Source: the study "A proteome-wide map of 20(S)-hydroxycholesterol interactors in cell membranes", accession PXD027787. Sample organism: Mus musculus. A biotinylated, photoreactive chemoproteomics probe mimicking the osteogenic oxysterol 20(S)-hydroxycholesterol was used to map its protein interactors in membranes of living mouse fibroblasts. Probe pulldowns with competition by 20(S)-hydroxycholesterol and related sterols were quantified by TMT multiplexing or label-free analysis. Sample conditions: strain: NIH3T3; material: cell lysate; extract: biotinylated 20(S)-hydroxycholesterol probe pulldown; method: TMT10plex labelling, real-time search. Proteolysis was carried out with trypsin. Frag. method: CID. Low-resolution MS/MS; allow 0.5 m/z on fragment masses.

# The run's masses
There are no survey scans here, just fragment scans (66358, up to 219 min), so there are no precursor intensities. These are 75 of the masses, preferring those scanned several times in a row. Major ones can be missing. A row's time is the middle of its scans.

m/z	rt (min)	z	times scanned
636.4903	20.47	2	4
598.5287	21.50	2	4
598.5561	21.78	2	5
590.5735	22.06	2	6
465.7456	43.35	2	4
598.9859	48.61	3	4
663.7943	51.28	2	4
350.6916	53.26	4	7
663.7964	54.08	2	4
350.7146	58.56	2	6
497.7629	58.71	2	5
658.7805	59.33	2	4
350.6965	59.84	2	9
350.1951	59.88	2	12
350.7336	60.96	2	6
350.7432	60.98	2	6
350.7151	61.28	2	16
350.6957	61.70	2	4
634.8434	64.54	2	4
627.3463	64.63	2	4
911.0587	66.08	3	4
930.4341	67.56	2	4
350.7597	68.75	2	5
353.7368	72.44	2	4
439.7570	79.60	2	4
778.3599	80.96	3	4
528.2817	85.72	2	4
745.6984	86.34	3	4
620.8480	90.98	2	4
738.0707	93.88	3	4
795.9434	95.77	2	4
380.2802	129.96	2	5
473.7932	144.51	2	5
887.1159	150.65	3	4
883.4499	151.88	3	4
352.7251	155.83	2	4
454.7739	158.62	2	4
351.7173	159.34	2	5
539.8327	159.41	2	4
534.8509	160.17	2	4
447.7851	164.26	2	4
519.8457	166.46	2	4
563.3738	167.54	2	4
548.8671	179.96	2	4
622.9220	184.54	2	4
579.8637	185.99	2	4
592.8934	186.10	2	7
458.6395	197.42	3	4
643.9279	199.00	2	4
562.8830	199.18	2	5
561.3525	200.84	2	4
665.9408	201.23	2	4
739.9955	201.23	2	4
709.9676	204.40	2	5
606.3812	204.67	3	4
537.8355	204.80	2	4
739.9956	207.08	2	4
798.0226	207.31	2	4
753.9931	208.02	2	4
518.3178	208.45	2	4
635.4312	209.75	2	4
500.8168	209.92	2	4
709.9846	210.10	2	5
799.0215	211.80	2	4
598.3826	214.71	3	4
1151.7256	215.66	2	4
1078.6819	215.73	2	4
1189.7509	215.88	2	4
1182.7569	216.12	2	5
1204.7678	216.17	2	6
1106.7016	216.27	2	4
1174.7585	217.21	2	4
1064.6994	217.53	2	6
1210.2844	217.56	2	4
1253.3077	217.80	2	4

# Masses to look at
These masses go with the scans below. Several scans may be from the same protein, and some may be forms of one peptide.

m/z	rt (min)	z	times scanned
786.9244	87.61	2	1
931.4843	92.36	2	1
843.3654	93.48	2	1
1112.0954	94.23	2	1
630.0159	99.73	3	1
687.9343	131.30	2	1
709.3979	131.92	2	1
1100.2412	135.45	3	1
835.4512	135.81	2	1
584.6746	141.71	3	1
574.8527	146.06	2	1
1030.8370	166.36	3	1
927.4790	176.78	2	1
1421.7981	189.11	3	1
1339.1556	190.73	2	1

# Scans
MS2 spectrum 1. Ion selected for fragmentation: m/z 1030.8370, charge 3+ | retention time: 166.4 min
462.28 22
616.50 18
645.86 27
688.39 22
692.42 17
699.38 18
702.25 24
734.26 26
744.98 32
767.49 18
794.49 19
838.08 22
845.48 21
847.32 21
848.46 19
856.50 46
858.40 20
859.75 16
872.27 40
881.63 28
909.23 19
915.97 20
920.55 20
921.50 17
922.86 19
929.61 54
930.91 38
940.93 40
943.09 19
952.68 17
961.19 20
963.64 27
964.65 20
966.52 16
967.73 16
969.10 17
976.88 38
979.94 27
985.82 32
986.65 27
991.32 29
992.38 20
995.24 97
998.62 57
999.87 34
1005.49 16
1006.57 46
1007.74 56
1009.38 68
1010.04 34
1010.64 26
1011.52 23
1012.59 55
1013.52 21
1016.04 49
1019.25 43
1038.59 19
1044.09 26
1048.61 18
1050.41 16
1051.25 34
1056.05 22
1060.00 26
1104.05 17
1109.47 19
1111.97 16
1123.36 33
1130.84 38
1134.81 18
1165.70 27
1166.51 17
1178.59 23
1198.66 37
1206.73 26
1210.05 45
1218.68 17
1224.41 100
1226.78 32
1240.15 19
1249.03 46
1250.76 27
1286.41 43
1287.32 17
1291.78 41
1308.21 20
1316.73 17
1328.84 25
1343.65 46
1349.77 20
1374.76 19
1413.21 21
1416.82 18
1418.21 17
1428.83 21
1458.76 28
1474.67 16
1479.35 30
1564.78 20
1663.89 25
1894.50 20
Ranked matches:
1) [TMT6plex]-YNLC[Carbamidomethyl]IIPIGGGTSVSYGLM[Oxidation]C[Carbamidomethyl]PADETR with an M+1 precursor, 0.75
2) [TMT6plex]-YN[Deamidated]LC[Carbamidomethyl]IIPIGGGTSVSYGLM[Oxidation]C[Carbamidomethyl]PADETR, 0.05
A deamidated peptide is hard to tell from a heavier isotope of the unmodified one.
Source protein: Alkyldihydroxyacetonephosphate synthase, peroxisomal (Agps, Q8C0I1), if the peptide is right
Peak assignments (first sequence): [(688.39, "y6"), (995.24, "y8"), (1165.70, "y10"), (909.23, "y17^2+"), (1006.57, "b6"), (838.08, "b14^2+"), (881.63, "b15^2+"), (1198.66, "b8-18"), (1166.51, "y10 M+1")]

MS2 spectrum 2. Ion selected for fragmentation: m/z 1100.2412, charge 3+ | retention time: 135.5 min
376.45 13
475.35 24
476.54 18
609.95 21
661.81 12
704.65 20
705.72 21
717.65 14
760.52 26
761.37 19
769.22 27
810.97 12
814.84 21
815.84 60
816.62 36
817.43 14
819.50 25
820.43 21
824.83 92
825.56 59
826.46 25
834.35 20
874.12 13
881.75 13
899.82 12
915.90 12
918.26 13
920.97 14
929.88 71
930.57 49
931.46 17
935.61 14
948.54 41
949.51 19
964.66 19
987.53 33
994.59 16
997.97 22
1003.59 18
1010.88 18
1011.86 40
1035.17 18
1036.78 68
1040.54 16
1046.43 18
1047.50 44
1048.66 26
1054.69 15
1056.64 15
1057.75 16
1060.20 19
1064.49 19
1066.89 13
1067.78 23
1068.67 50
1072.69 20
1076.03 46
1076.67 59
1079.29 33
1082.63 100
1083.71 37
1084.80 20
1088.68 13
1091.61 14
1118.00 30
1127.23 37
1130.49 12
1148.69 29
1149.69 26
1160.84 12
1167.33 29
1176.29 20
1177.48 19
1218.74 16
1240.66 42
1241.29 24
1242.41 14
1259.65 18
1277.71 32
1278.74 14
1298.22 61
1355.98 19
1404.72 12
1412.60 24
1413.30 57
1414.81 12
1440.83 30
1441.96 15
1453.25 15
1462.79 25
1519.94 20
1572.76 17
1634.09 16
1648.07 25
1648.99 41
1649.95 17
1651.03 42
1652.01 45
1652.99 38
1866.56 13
Ranked matches:
1) [TMT6plex]-K[TMT6plex]N[Deamidated]LC[Carbamidomethyl]WGSQSQPLYETVEDNDVK[TMT6plex], 0.50
2) [TMT6plex]-K[TMT6plex]NLC[Carbamidomethyl]WGSQSQ[Deamidated]PLYETVEDNDVK[TMT6plex], 0.35
3) [TMT6plex]-K[TMT6plex]NLC[Carbamidomethyl]WGSQ[Deamidated]SQPLYETVEDNDVK[TMT6plex], 0.05
Source protein: Large ribosomal subunit protein mL65 (Mrps30, Q9D0G0)
Peak assignments (first sequence): [(376.45, "y1"), (475.35, "y2"), (704.65, "y4"), (819.50, "y5"), (948.54, "y6"), (1047.50, "y7"), (1148.69, "y8"), (1277.71, "y9"), (1440.83, "y10"), (1651.03, "y12"), (997.97, "y15^2+"), (815.84, "b3"), (1218.74, "b6"), (609.95, "b6^2+"), (717.65, "b8^2+"), (1648.99, "b10"), (929.88, "b12^2+"), (1011.86, "b13^2+"), (1076.03, "b14^2+"), (1176.29, "b16^2+"), (1240.66, "b17^2+"), (1298.22, "b18^2+"), (1259.65, "y9-18"), (1167.33, "b16-18^2+"), (949.51, "y6 M+1"), (1048.66, "y7 M+1"), (1149.69, "y8 M+1"), (1278.74, "y9 M+1"), (1441.96, "y10 M+1"), (1649.95, "b10 M+1"), (1652.01, "y12 M+1")]

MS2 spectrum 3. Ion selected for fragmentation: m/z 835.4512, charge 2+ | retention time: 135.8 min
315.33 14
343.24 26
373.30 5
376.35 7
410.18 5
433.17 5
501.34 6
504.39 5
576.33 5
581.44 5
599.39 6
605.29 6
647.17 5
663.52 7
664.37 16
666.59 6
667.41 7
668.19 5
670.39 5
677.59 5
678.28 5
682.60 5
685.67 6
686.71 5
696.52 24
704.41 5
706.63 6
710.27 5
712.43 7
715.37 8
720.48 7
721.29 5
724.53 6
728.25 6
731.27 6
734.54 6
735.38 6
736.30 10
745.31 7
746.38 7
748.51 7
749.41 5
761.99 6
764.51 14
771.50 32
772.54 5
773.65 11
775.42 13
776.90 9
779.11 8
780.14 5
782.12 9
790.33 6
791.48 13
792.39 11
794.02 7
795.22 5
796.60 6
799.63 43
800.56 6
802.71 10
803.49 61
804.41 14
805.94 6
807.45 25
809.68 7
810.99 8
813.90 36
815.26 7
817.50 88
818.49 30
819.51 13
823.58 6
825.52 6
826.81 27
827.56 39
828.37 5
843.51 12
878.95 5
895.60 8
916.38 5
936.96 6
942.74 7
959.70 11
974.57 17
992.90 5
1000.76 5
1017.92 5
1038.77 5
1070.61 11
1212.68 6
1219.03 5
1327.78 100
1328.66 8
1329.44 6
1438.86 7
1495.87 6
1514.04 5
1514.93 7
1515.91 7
Ranked matches:
1) [TMT6plex]-IPC[Carbamidomethyl]QDMPPTLIR, 0.99
Source protein: V-type proton ATPase subunit a (Tcirg1, Q91W06)
Peak assignments: [(599.39, "y5"), (696.52, "y6"), (827.56, "y7"), (1070.61, "y9"), (1327.78, "y11"), (664.37, "y11^2+"), (343.24, "b1"), (843.51, "b5"), (974.57, "b6"), (1495.87, "b11"), (581.44, "y5-18"), (1212.68, "y10-18"), (825.52, "b5-18"), (315.33, "a1"), (826.81, "p-18^2+"), (828.37, "y7 M+1"), (1328.66, "y11 M+1")]

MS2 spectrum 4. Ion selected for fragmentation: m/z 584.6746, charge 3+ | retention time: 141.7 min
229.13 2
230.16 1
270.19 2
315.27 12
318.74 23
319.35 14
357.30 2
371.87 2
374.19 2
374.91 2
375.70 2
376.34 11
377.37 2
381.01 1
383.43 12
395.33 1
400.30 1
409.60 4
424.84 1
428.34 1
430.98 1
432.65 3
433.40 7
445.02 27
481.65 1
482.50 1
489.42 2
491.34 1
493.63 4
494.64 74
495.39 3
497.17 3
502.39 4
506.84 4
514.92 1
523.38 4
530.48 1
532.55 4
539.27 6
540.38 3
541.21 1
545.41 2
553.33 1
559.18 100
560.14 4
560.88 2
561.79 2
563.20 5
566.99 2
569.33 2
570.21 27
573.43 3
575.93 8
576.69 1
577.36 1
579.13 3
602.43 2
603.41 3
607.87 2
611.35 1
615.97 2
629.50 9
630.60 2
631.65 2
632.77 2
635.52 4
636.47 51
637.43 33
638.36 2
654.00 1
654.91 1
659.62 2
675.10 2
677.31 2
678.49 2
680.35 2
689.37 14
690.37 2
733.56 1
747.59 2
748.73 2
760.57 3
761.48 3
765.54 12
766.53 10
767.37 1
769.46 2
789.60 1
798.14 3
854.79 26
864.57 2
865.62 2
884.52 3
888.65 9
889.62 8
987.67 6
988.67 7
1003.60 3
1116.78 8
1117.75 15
Ranked matches:
1) [TMT6plex]-VNFVAGAVEPYK[TMT6plex], 0.99
Source protein: V-type proton ATPase subunit a (Tcirg1, Q91W06)
Peak assignments: [(376.34, "y1"), (539.27, "y2"), (636.47, "y3"), (318.74, "y3^2+"), (765.54, "y4"), (383.43, "y4^2+"), (532.55, "y8^2+"), (760.57, "b5"), (888.65, "b7"), (445.02, "b7^2+"), (987.67, "b8"), (494.64, "b8^2+"), (1116.78, "b9"), (559.18, "b9^2+"), (747.59, "y4-18"), (523.38, "y8-18^2+"), (689.37, "b4 or b11^2+"), (377.37, "y1 M+1"), (540.38, "y2 M+1")]

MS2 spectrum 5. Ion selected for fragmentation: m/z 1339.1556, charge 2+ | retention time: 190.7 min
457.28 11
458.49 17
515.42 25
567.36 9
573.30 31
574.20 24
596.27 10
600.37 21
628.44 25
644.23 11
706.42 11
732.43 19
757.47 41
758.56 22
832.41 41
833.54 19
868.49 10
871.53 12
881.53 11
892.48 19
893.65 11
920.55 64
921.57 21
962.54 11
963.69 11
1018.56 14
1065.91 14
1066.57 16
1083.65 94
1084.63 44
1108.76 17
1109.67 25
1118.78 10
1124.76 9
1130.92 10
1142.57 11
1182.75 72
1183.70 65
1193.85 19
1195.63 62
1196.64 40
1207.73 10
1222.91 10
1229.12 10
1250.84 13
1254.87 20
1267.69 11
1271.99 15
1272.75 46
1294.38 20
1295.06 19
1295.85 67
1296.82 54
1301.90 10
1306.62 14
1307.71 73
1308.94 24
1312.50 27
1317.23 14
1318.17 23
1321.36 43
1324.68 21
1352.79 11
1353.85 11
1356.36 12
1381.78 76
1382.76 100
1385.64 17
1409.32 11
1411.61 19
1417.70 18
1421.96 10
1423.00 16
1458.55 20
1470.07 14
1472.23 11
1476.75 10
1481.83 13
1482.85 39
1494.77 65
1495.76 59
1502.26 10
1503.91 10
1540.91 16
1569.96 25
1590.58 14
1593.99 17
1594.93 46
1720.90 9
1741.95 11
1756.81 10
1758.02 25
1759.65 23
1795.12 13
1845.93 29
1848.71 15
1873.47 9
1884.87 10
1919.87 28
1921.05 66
Ranked matches:
1) [TMT6plex]-DLGLEYYVIGESFETSAPWDR with an M+1 precursor, 0.99
Source protein: Alkyldihydroxyacetonephosphate synthase, peroxisomal (Agps, Q8C0I1)
Peak assignments: [(573.30, "y4"), (832.41, "y7"), (1195.63, "y10"), (1324.68, "y11"), (1381.78, "y12"), (1494.77, "y13"), (1756.81, "y15"), (1919.87, "y16"), (458.49, "b2"), (515.42, "b3"), (628.44, "b4"), (757.47, "b5"), (920.55, "b6"), (1083.65, "b7"), (1182.75, "b8"), (1295.85, "b9"), (1352.79, "b10"), (1481.83, "b11"), (1306.62, "y11-18"), (1476.75, "y13-18"), (892.48, "a6"), (1540.91, "a12"), (758.56, "b5 M+1"), (833.54, "y7 M+1"), (921.57, "b6 M+1"), (1084.63, "b7 M+1"), (1183.70, "b8 M+1"), (1196.64, "y10 M+1"), (1296.82, "b9 M+1"), (1353.85, "b10 M+1"), (1495.76, "y13 M+1")]

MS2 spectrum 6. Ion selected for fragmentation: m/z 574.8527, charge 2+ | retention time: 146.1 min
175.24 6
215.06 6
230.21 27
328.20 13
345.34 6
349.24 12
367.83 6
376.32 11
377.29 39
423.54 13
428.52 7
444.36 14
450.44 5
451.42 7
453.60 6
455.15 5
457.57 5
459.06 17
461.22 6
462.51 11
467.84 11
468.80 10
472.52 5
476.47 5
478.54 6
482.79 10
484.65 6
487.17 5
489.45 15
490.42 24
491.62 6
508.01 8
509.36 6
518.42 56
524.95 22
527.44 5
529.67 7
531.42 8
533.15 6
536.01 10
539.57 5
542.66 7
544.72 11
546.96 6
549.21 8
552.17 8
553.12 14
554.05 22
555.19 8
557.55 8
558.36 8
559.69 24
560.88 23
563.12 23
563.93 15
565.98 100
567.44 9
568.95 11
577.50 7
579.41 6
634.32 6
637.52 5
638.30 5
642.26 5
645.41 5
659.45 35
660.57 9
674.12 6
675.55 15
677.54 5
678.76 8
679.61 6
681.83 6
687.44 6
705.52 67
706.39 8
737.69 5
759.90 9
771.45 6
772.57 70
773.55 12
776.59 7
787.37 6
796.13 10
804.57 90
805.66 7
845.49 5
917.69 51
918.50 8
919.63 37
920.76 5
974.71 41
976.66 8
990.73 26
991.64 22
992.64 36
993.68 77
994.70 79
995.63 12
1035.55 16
Ranked matches:
1) [TMT6plex]-FLSQVLGR, 0.99
Source protein: V-type proton ATPase subunit a (Tcirg1, Q91W06)
Peak assignments: [(175.24, "y1"), (345.34, "y3"), (444.36, "y4"), (659.45, "y6"), (772.57, "y7"), (377.29, "b1"), (490.42, "b2"), (577.50, "b3"), (705.52, "b4"), (804.57, "b5"), (917.69, "b6"), (974.71, "b7"), (687.44, "b4-18"), (349.24, "a1"), (462.51, "a2"), (677.54, "a4"), (776.59, "a5"), (565.98, "p-18^2+"), (491.62, "b2 M+1"), (660.57, "y6 M+1"), (706.39, "b4 M+1"), (773.55, "y7 M+1"), (805.66, "b5 M+1"), (918.50, "b6 M+1")]

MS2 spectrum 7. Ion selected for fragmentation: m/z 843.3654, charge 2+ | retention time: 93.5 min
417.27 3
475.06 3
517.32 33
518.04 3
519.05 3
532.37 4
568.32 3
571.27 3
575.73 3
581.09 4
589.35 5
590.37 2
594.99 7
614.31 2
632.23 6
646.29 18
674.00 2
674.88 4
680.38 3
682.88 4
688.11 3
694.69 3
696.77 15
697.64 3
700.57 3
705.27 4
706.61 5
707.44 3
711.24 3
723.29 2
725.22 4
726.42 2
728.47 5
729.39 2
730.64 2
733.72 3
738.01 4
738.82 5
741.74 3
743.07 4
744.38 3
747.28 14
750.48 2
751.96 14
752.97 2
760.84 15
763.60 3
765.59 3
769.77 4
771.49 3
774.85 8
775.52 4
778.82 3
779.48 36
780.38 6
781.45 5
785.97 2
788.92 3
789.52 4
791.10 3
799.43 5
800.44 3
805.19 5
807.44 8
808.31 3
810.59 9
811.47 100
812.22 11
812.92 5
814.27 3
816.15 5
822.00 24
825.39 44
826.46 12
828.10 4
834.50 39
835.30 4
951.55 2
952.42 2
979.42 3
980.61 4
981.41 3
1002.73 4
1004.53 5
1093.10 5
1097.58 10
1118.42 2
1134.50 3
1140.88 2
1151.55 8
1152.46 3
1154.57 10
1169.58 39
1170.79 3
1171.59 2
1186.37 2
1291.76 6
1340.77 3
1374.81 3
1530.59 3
Ranked matches:
1) [TMT6plex]-TADPC[Carbamidomethyl]C[Carbamidomethyl]YGHTQF, 0.99
Source protein: Large ribosomal subunit protein mL65 (Mrps30, Q9D0G0)
Peak assignments: [(532.37, "y4"), (589.35, "y5"), (1169.58, "y9"), (517.32, "b3"), (614.31, "b4"), (1097.58, "b7"), (1154.57, "b8"), (1291.76, "b9"), (646.29, "b9^2+"), (696.77, "b10^2+"), (760.84, "b11^2+"), (1151.55, "y9-18"), (751.96, "b11-18^2+"), (834.50, "p-18^2+"), (590.37, "y5 M+1")]

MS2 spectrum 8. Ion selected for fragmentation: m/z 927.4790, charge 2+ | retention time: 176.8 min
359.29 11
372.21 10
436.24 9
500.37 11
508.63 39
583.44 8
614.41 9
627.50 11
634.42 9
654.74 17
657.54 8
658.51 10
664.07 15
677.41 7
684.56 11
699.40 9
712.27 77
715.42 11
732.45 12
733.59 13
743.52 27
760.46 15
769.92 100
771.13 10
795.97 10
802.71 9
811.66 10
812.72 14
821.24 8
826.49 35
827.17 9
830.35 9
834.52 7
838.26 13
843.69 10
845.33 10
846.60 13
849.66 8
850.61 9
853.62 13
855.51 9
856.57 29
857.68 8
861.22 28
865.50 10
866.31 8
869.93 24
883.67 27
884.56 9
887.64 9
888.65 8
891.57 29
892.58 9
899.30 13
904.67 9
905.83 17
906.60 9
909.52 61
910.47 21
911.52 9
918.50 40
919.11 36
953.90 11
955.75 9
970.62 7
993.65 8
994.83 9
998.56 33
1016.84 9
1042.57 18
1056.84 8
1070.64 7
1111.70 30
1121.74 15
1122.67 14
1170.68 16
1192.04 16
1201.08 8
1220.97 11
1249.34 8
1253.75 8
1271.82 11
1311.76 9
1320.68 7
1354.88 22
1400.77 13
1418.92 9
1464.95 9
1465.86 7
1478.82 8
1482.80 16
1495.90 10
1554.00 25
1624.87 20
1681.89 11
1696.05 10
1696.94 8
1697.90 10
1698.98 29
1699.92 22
Ranked matches:
1) [TMT6plex]-AAQNEIWQTFFGGR, 0.99
Source protein: V-type proton ATPase subunit a (Tcirg1, Q91W06)
Peak assignments: [(436.24, "y4"), (583.44, "y5"), (684.56, "y6"), (998.56, "y8"), (1111.70, "y9"), (1354.88, "y11"), (1482.80, "y12"), (372.21, "b2"), (500.37, "b3"), (614.41, "b4"), (743.52, "b5"), (856.57, "b6"), (1042.57, "b7"), (1170.68, "b8"), (1271.82, "b9"), (1418.92, "b10"), (1253.75, "b9-18"), (1400.77, "b10-18"), (715.42, "a5"), (918.50, "p-18^2+"), (857.68, "b6 M+1")]

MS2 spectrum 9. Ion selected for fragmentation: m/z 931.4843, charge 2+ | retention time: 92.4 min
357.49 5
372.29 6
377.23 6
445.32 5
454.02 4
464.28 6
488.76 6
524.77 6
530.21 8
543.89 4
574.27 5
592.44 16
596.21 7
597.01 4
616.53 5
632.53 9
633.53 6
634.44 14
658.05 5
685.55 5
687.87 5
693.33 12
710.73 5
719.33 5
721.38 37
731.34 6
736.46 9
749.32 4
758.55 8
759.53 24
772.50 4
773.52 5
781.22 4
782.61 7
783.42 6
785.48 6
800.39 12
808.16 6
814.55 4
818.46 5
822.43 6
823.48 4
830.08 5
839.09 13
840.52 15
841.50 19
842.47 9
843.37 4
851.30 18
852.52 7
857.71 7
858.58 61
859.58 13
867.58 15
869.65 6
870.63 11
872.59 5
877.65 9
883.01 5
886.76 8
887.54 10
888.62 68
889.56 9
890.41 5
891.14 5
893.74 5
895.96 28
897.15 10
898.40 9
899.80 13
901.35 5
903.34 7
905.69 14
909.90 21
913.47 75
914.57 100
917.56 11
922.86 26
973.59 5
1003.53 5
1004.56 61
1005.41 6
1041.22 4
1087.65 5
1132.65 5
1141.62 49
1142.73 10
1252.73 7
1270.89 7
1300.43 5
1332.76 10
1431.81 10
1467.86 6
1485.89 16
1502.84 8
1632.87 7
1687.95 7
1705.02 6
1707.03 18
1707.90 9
Ranked matches:
1) [TMT6plex]-FSQEPADQTVVAGQR, 0.99
Source protein: Kin of IRRE-like protein 1 (Kirrel1, Q80W68)
Peak assignments: [(858.58, "y8"), (973.59, "y9"), (1141.62, "y11"), (1485.89, "y14"), (377.23, "b1"), (464.28, "b2"), (592.44, "b3"), (721.38, "b4"), (818.46, "b5"), (889.56, "b6"), (1004.56, "b7"), (1132.65, "b8"), (1332.76, "b10"), (1431.81, "b11"), (1502.84, "b12"), (1687.95, "b14"), (840.52, "y8-18"), (841.50, "y8-17"), (1252.73, "y12-18"), (1467.86, "y14-18"), (800.39, "b5-18"), (872.59, "b6-17"), (922.86, "p-18^2+"), (842.47, "y8-17 M+1"), (859.58, "y8 M+1"), (890.41, "b6 M+1"), (1005.41, "b7 M+1"), (1142.73, "y11 M+1")]

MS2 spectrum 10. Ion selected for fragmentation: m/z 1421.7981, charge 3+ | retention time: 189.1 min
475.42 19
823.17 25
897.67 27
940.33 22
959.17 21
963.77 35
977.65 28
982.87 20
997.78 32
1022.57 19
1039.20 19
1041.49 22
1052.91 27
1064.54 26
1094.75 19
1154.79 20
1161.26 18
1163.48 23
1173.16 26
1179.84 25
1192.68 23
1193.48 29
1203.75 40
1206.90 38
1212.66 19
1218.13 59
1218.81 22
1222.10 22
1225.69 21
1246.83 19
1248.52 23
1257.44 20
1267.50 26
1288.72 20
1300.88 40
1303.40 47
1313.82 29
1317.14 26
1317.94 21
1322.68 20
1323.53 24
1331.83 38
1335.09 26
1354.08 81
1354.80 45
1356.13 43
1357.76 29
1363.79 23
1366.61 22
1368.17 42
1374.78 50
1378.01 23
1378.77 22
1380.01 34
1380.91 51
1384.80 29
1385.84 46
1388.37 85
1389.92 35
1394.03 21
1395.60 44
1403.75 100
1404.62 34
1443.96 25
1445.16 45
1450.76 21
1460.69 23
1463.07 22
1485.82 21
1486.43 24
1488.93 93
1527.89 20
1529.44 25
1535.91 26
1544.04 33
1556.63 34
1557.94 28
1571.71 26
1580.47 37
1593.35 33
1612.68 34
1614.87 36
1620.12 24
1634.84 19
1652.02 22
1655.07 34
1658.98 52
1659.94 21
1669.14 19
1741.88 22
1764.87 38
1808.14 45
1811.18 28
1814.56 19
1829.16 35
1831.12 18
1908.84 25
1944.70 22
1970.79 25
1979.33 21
Ranked matches:
1) [TMT6plex]-FAAEEFK[TMT6plex]VPAATSAIITNDGIGINPAQTAGNVFLK[TMT6plex], 0.99
Source protein: Ubiquitin-fold modifier 1 (Ufm1, P61961)
Peak assignments: [(977.65, "y7"), (1206.90, "y9"), (1374.78, "y11"), (1488.93, "y12"), (1658.98, "y14"), (1829.16, "y16"), (1193.48, "y21^2+"), (1394.03, "y26^2+"), (1908.84, "y33^2+"), (1380.91, "b8"), (1620.12, "b11"), (1808.14, "b13"), (940.33, "b14^2+"), (1218.13, "b19^2+"), (1246.83, "b20^2+"), (1303.40, "b21^2+"), (1331.83, "b22^2+"), (1388.37, "b23^2+"), (1445.16, "b24^2+"), (1529.44, "b26^2+"), (1593.35, "b27^2+"), (1764.87, "b31^2+"), (1814.56, "b32^2+"), (1811.18, "y16-18"), (1313.82, "y24-18^2+"), (1094.75, "b17-18^2+"), (1322.68, "y24^2+ or b22-18^2+"), (1659.94, "y14 M+1")]

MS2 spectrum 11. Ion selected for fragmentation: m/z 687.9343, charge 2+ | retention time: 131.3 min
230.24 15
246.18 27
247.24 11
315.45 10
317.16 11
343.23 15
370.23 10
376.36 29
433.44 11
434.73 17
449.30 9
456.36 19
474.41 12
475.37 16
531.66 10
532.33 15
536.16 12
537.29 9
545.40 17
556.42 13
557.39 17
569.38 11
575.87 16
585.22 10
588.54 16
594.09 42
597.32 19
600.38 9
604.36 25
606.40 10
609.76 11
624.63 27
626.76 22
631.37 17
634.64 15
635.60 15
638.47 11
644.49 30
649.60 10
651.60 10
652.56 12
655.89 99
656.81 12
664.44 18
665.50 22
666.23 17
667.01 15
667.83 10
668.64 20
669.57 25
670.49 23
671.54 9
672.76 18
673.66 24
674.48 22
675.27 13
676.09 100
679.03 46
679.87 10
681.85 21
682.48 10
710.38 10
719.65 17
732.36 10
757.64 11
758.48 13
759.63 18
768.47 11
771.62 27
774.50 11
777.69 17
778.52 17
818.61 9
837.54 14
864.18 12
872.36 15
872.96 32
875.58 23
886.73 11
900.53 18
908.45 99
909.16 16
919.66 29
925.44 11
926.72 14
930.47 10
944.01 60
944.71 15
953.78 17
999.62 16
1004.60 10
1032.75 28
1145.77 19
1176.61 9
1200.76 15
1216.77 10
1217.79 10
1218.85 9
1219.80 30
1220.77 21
Ranked matches:
1) [TMT6plex]-ILTVDEVK[TMT6plex], 0.90
Source protein: UDP-glucose:glycoprotein glucosyltransferase 1 (Uggt2, E9Q4X2)
Peak assignments: [(376.36, "y1"), (475.37, "y2"), (719.65, "y4"), (818.61, "y5"), (919.66, "y6"), (1032.75, "y7"), (456.36, "b2"), (771.62, "b5"), (900.53, "b6"), (999.62, "b7"), (315.45, "a1"), (679.03, "p-18^2+")]

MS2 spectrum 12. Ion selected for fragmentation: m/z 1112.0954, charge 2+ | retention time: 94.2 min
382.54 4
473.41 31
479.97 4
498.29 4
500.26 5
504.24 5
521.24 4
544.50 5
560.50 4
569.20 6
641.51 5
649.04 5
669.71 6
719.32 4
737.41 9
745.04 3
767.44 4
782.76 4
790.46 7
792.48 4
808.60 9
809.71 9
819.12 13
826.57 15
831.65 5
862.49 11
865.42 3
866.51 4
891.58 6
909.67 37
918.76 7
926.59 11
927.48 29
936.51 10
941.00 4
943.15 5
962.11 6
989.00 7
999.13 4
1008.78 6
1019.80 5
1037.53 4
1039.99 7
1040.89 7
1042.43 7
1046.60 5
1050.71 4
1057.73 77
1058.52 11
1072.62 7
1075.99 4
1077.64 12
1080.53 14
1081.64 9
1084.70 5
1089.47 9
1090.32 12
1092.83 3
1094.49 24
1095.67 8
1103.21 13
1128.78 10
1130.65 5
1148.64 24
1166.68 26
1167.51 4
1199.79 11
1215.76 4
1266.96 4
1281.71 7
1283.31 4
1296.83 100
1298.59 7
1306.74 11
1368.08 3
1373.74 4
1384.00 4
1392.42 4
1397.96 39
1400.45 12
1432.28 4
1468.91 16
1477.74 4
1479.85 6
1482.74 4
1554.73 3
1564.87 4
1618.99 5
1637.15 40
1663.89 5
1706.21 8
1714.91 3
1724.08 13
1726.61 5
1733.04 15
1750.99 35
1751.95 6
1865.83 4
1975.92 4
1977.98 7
Ranked matches:
1) AASAAGASPAATPAAPESGTIPK[TMT6plex], 0.99
Source protein: Alkyldihydroxyacetonephosphate synthase, peroxisomal (Agps, Q8C0I1)
Peak assignments: [(473.41, "y2"), (831.65, "y6"), (1057.73, "y8"), (1128.78, "y9"), (1199.79, "y10"), (1296.83, "y11"), (649.04, "y11^2+"), (1397.96, "y12"), (1468.91, "y13"), (1637.15, "y15"), (819.12, "y15^2+"), (1724.08, "y16"), (862.49, "y16^2+"), (926.59, "y18^2+"), (962.11, "y19^2+"), (500.26, "b7"), (826.57, "b11"), (927.48, "b12"), (1095.67, "b14"), (1166.68, "b15"), (1479.85, "b18"), (1750.99, "b21"), (1618.99, "y15-18"), (737.41, "b10-18"), (808.60, "b11-18"), (909.67, "b12-18"), (1077.64, "b14-18"), (1148.64, "b15-18"), (1733.04, "b21-18"), (1103.21, "p-18^2+"), (1167.51, "b15 M+1"), (1751.95, "b21 M+1")]

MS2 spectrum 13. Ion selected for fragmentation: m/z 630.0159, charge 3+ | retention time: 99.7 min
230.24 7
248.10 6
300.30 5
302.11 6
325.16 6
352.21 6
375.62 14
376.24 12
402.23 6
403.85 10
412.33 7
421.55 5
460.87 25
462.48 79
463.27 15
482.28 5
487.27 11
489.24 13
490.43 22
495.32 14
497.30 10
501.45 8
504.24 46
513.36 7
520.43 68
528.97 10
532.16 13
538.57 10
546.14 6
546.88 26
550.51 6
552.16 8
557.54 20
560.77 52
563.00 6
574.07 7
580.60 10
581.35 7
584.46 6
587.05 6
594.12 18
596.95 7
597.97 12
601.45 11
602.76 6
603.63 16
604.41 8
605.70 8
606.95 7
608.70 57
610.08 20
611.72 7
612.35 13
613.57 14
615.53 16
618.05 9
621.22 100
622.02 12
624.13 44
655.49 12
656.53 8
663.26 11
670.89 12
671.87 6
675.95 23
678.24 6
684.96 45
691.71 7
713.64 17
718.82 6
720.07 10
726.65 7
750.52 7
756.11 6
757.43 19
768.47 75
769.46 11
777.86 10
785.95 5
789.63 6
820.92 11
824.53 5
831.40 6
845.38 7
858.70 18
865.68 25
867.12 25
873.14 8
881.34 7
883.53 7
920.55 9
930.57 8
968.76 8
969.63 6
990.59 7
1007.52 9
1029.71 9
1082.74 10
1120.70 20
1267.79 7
Ranked matches:
1) [TMT6plex]-RQYENSIFTGSK[TMT6plex], 0.99
Source protein: Large ribosomal subunit protein mL65 (Mrps30, Q9D0G0)
Peak assignments: [(376.24, "y1"), (520.43, "y3"), (621.22, "y4"), (768.47, "y5"), (968.76, "y7"), (1082.74, "y8"), (403.85, "b4^2+"), (920.55, "b5"), (460.87, "b5^2+"), (1007.52, "b6"), (504.24, "b6^2+"), (1120.70, "b7"), (560.77, "b7^2+"), (1267.79, "b8"), (684.96, "b9^2+"), (713.64, "b10^2+"), (750.52, "y5-18"), (497.30, "b2-17"), (495.32, "b6-18^2+"), (675.95, "b9-18^2+"), (624.13, "p-18^3+"), (622.02, "y4 M+1"), (769.46, "y5 M+1")]

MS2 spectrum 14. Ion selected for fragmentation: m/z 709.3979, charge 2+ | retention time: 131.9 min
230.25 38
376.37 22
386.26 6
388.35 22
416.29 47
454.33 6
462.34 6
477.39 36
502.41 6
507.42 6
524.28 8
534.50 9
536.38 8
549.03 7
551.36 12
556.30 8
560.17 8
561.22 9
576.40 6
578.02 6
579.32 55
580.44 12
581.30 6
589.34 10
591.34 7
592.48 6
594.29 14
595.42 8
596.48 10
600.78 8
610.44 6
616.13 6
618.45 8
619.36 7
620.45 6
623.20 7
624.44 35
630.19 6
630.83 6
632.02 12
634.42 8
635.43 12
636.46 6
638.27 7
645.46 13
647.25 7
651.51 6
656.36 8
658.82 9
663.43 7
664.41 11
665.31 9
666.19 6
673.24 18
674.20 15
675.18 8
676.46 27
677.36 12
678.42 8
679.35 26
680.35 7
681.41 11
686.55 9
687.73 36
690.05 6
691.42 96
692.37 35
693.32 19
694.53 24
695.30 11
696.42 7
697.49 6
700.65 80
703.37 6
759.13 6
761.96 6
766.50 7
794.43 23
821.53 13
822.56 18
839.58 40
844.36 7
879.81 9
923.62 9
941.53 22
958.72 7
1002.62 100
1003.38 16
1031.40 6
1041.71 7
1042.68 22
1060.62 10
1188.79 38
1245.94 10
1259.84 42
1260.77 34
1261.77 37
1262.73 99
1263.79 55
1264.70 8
Ranked matches:
1) [TMT6plex]-WYQSFTK[TMT6plex], 0.90
Source protein: Large ribosomal subunit protein mL65 (Mrps30, Q9D0G0)
Peak assignments: [(376.37, "y1"), (477.39, "y2"), (624.44, "y3"), (839.58, "y5"), (1002.62, "y6"), (416.29, "b1"), (579.32, "b2"), (794.43, "b4"), (941.53, "b5"), (1042.68, "b6"), (821.53, "y5-18"), (822.56, "y5-17"), (388.35, "a1"), (551.36, "a2"), (679.35, "a3"), (766.50, "a4"), (700.65, "p-18^2+"), (580.44, "b2 M+1")]

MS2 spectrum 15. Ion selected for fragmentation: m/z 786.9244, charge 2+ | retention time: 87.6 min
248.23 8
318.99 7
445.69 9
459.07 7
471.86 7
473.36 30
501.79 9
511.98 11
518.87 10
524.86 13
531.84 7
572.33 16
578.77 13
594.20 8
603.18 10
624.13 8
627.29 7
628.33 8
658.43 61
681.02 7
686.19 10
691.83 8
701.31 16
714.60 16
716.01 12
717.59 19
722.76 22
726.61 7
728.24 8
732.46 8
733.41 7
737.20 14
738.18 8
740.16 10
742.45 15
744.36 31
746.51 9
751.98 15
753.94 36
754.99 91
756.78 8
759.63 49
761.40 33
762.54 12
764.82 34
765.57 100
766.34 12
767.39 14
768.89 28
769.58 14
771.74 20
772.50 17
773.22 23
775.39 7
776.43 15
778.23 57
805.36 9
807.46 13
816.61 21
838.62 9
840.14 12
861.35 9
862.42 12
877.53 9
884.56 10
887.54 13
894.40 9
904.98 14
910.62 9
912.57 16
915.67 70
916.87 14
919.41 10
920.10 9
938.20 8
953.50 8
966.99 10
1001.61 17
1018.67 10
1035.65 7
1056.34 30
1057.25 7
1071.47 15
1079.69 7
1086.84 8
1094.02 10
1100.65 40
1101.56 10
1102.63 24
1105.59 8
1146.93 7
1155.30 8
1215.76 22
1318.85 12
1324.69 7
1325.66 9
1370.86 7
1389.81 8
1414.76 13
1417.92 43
Ranked matches:
1) [TMT6plex]-QDVTLEPSPTTR, 0.90
Source protein: Methyl-CpG-binding domain protein 6 (Mbd6, Q3TY92)
Peak assignments: [(658.43, "y6"), (1001.61, "y9"), (1100.65, "y10"), (1215.76, "y11"), (473.36, "b2"), (572.33, "b3"), (915.67, "b6"), (769.58, "b5-17"), (887.54, "a6"), (1370.86, "a11"), (778.23, "p-18^2+"), (916.87, "b6 M+1"), (1101.56, "y10 M+1")]

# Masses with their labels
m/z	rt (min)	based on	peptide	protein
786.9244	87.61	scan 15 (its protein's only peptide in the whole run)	[TMT6plex]-QDVTLEPSPTTR	Mbd6 (rests on one peptide)
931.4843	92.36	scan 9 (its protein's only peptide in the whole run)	[TMT6plex]-FSQEPADQTVVAGQR	Kirrel1 (rests on one peptide)
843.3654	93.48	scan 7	[TMT6plex]-TADPC[Carbamidomethyl]C[Carbamidomethyl]YGHTQF	Mrps30
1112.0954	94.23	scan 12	AASAAGASPAATPAAPESGTIPK[TMT6plex]	Agps
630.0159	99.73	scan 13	[TMT6plex]-RQYENSIFTGSK[TMT6plex]	Mrps30
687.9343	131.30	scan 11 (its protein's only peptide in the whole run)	[TMT6plex]-ILTVDEVK[TMT6plex]	Uggt2 (rests on one peptide)
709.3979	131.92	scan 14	[TMT6plex]-WYQSFTK[TMT6plex]	Mrps30
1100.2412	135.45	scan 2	[TMT6plex]-K[TMT6plex]N[Deamidated]LC[Carbamidomethyl]WGSQSQPLYETVEDNDVK[TMT6plex] (uncertain)	Mrps30
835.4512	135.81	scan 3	[TMT6plex]-IPC[Carbamidomethyl]QDMPPTLIR	Tcirg1
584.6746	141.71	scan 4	[TMT6plex]-VNFVAGAVEPYK[TMT6plex]	Tcirg1
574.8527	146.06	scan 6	[TMT6plex]-FLSQVLGR	Tcirg1
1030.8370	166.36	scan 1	[TMT6plex]-YNLC[Carbamidomethyl]IIPIGGGTSVSYGLM[Oxidation]C[Carbamidomethyl]PADETR with an M+1 precursor (uncertain)	Agps, if the peptide is right
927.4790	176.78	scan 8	[TMT6plex]-AAQNEIWQTFFGGR	Tcirg1
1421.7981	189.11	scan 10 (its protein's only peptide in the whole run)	[TMT6plex]-FAAEEFK[TMT6plex]VPAATSAIITNDGIGINPAQTAGNVFLK[TMT6plex]	Ufm1 (rests on one peptide)
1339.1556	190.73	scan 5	[TMT6plex]-DLGLEYYVIGESFETSAPWDR with an M+1 precursor	Agps

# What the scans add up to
- Scans 2, 7, 13 and 14: 4 peptides of Large ribosomal subunit protein mL65 (Mrps30, Q9D0G0). These scans cover residues 105-111, 270-293 and 384-405 of its 442 residues.
- Scans 3, 4, 6 and 8: 4 peptides of V-type proton ATPase subunit a (Tcirg1, Q91W06). These scans cover residues 168-179, 278-285, 353-364 and 432-445 of its 834 residues.
- Scans 5 and 12: 2 peptides of Alkyldihydroxyacetonephosphate synthase, peroxisomal (Agps, Q8C0I1). These scans cover residues 50-72 and 503-523 of its 645 residues. Scan 1 may belong here too.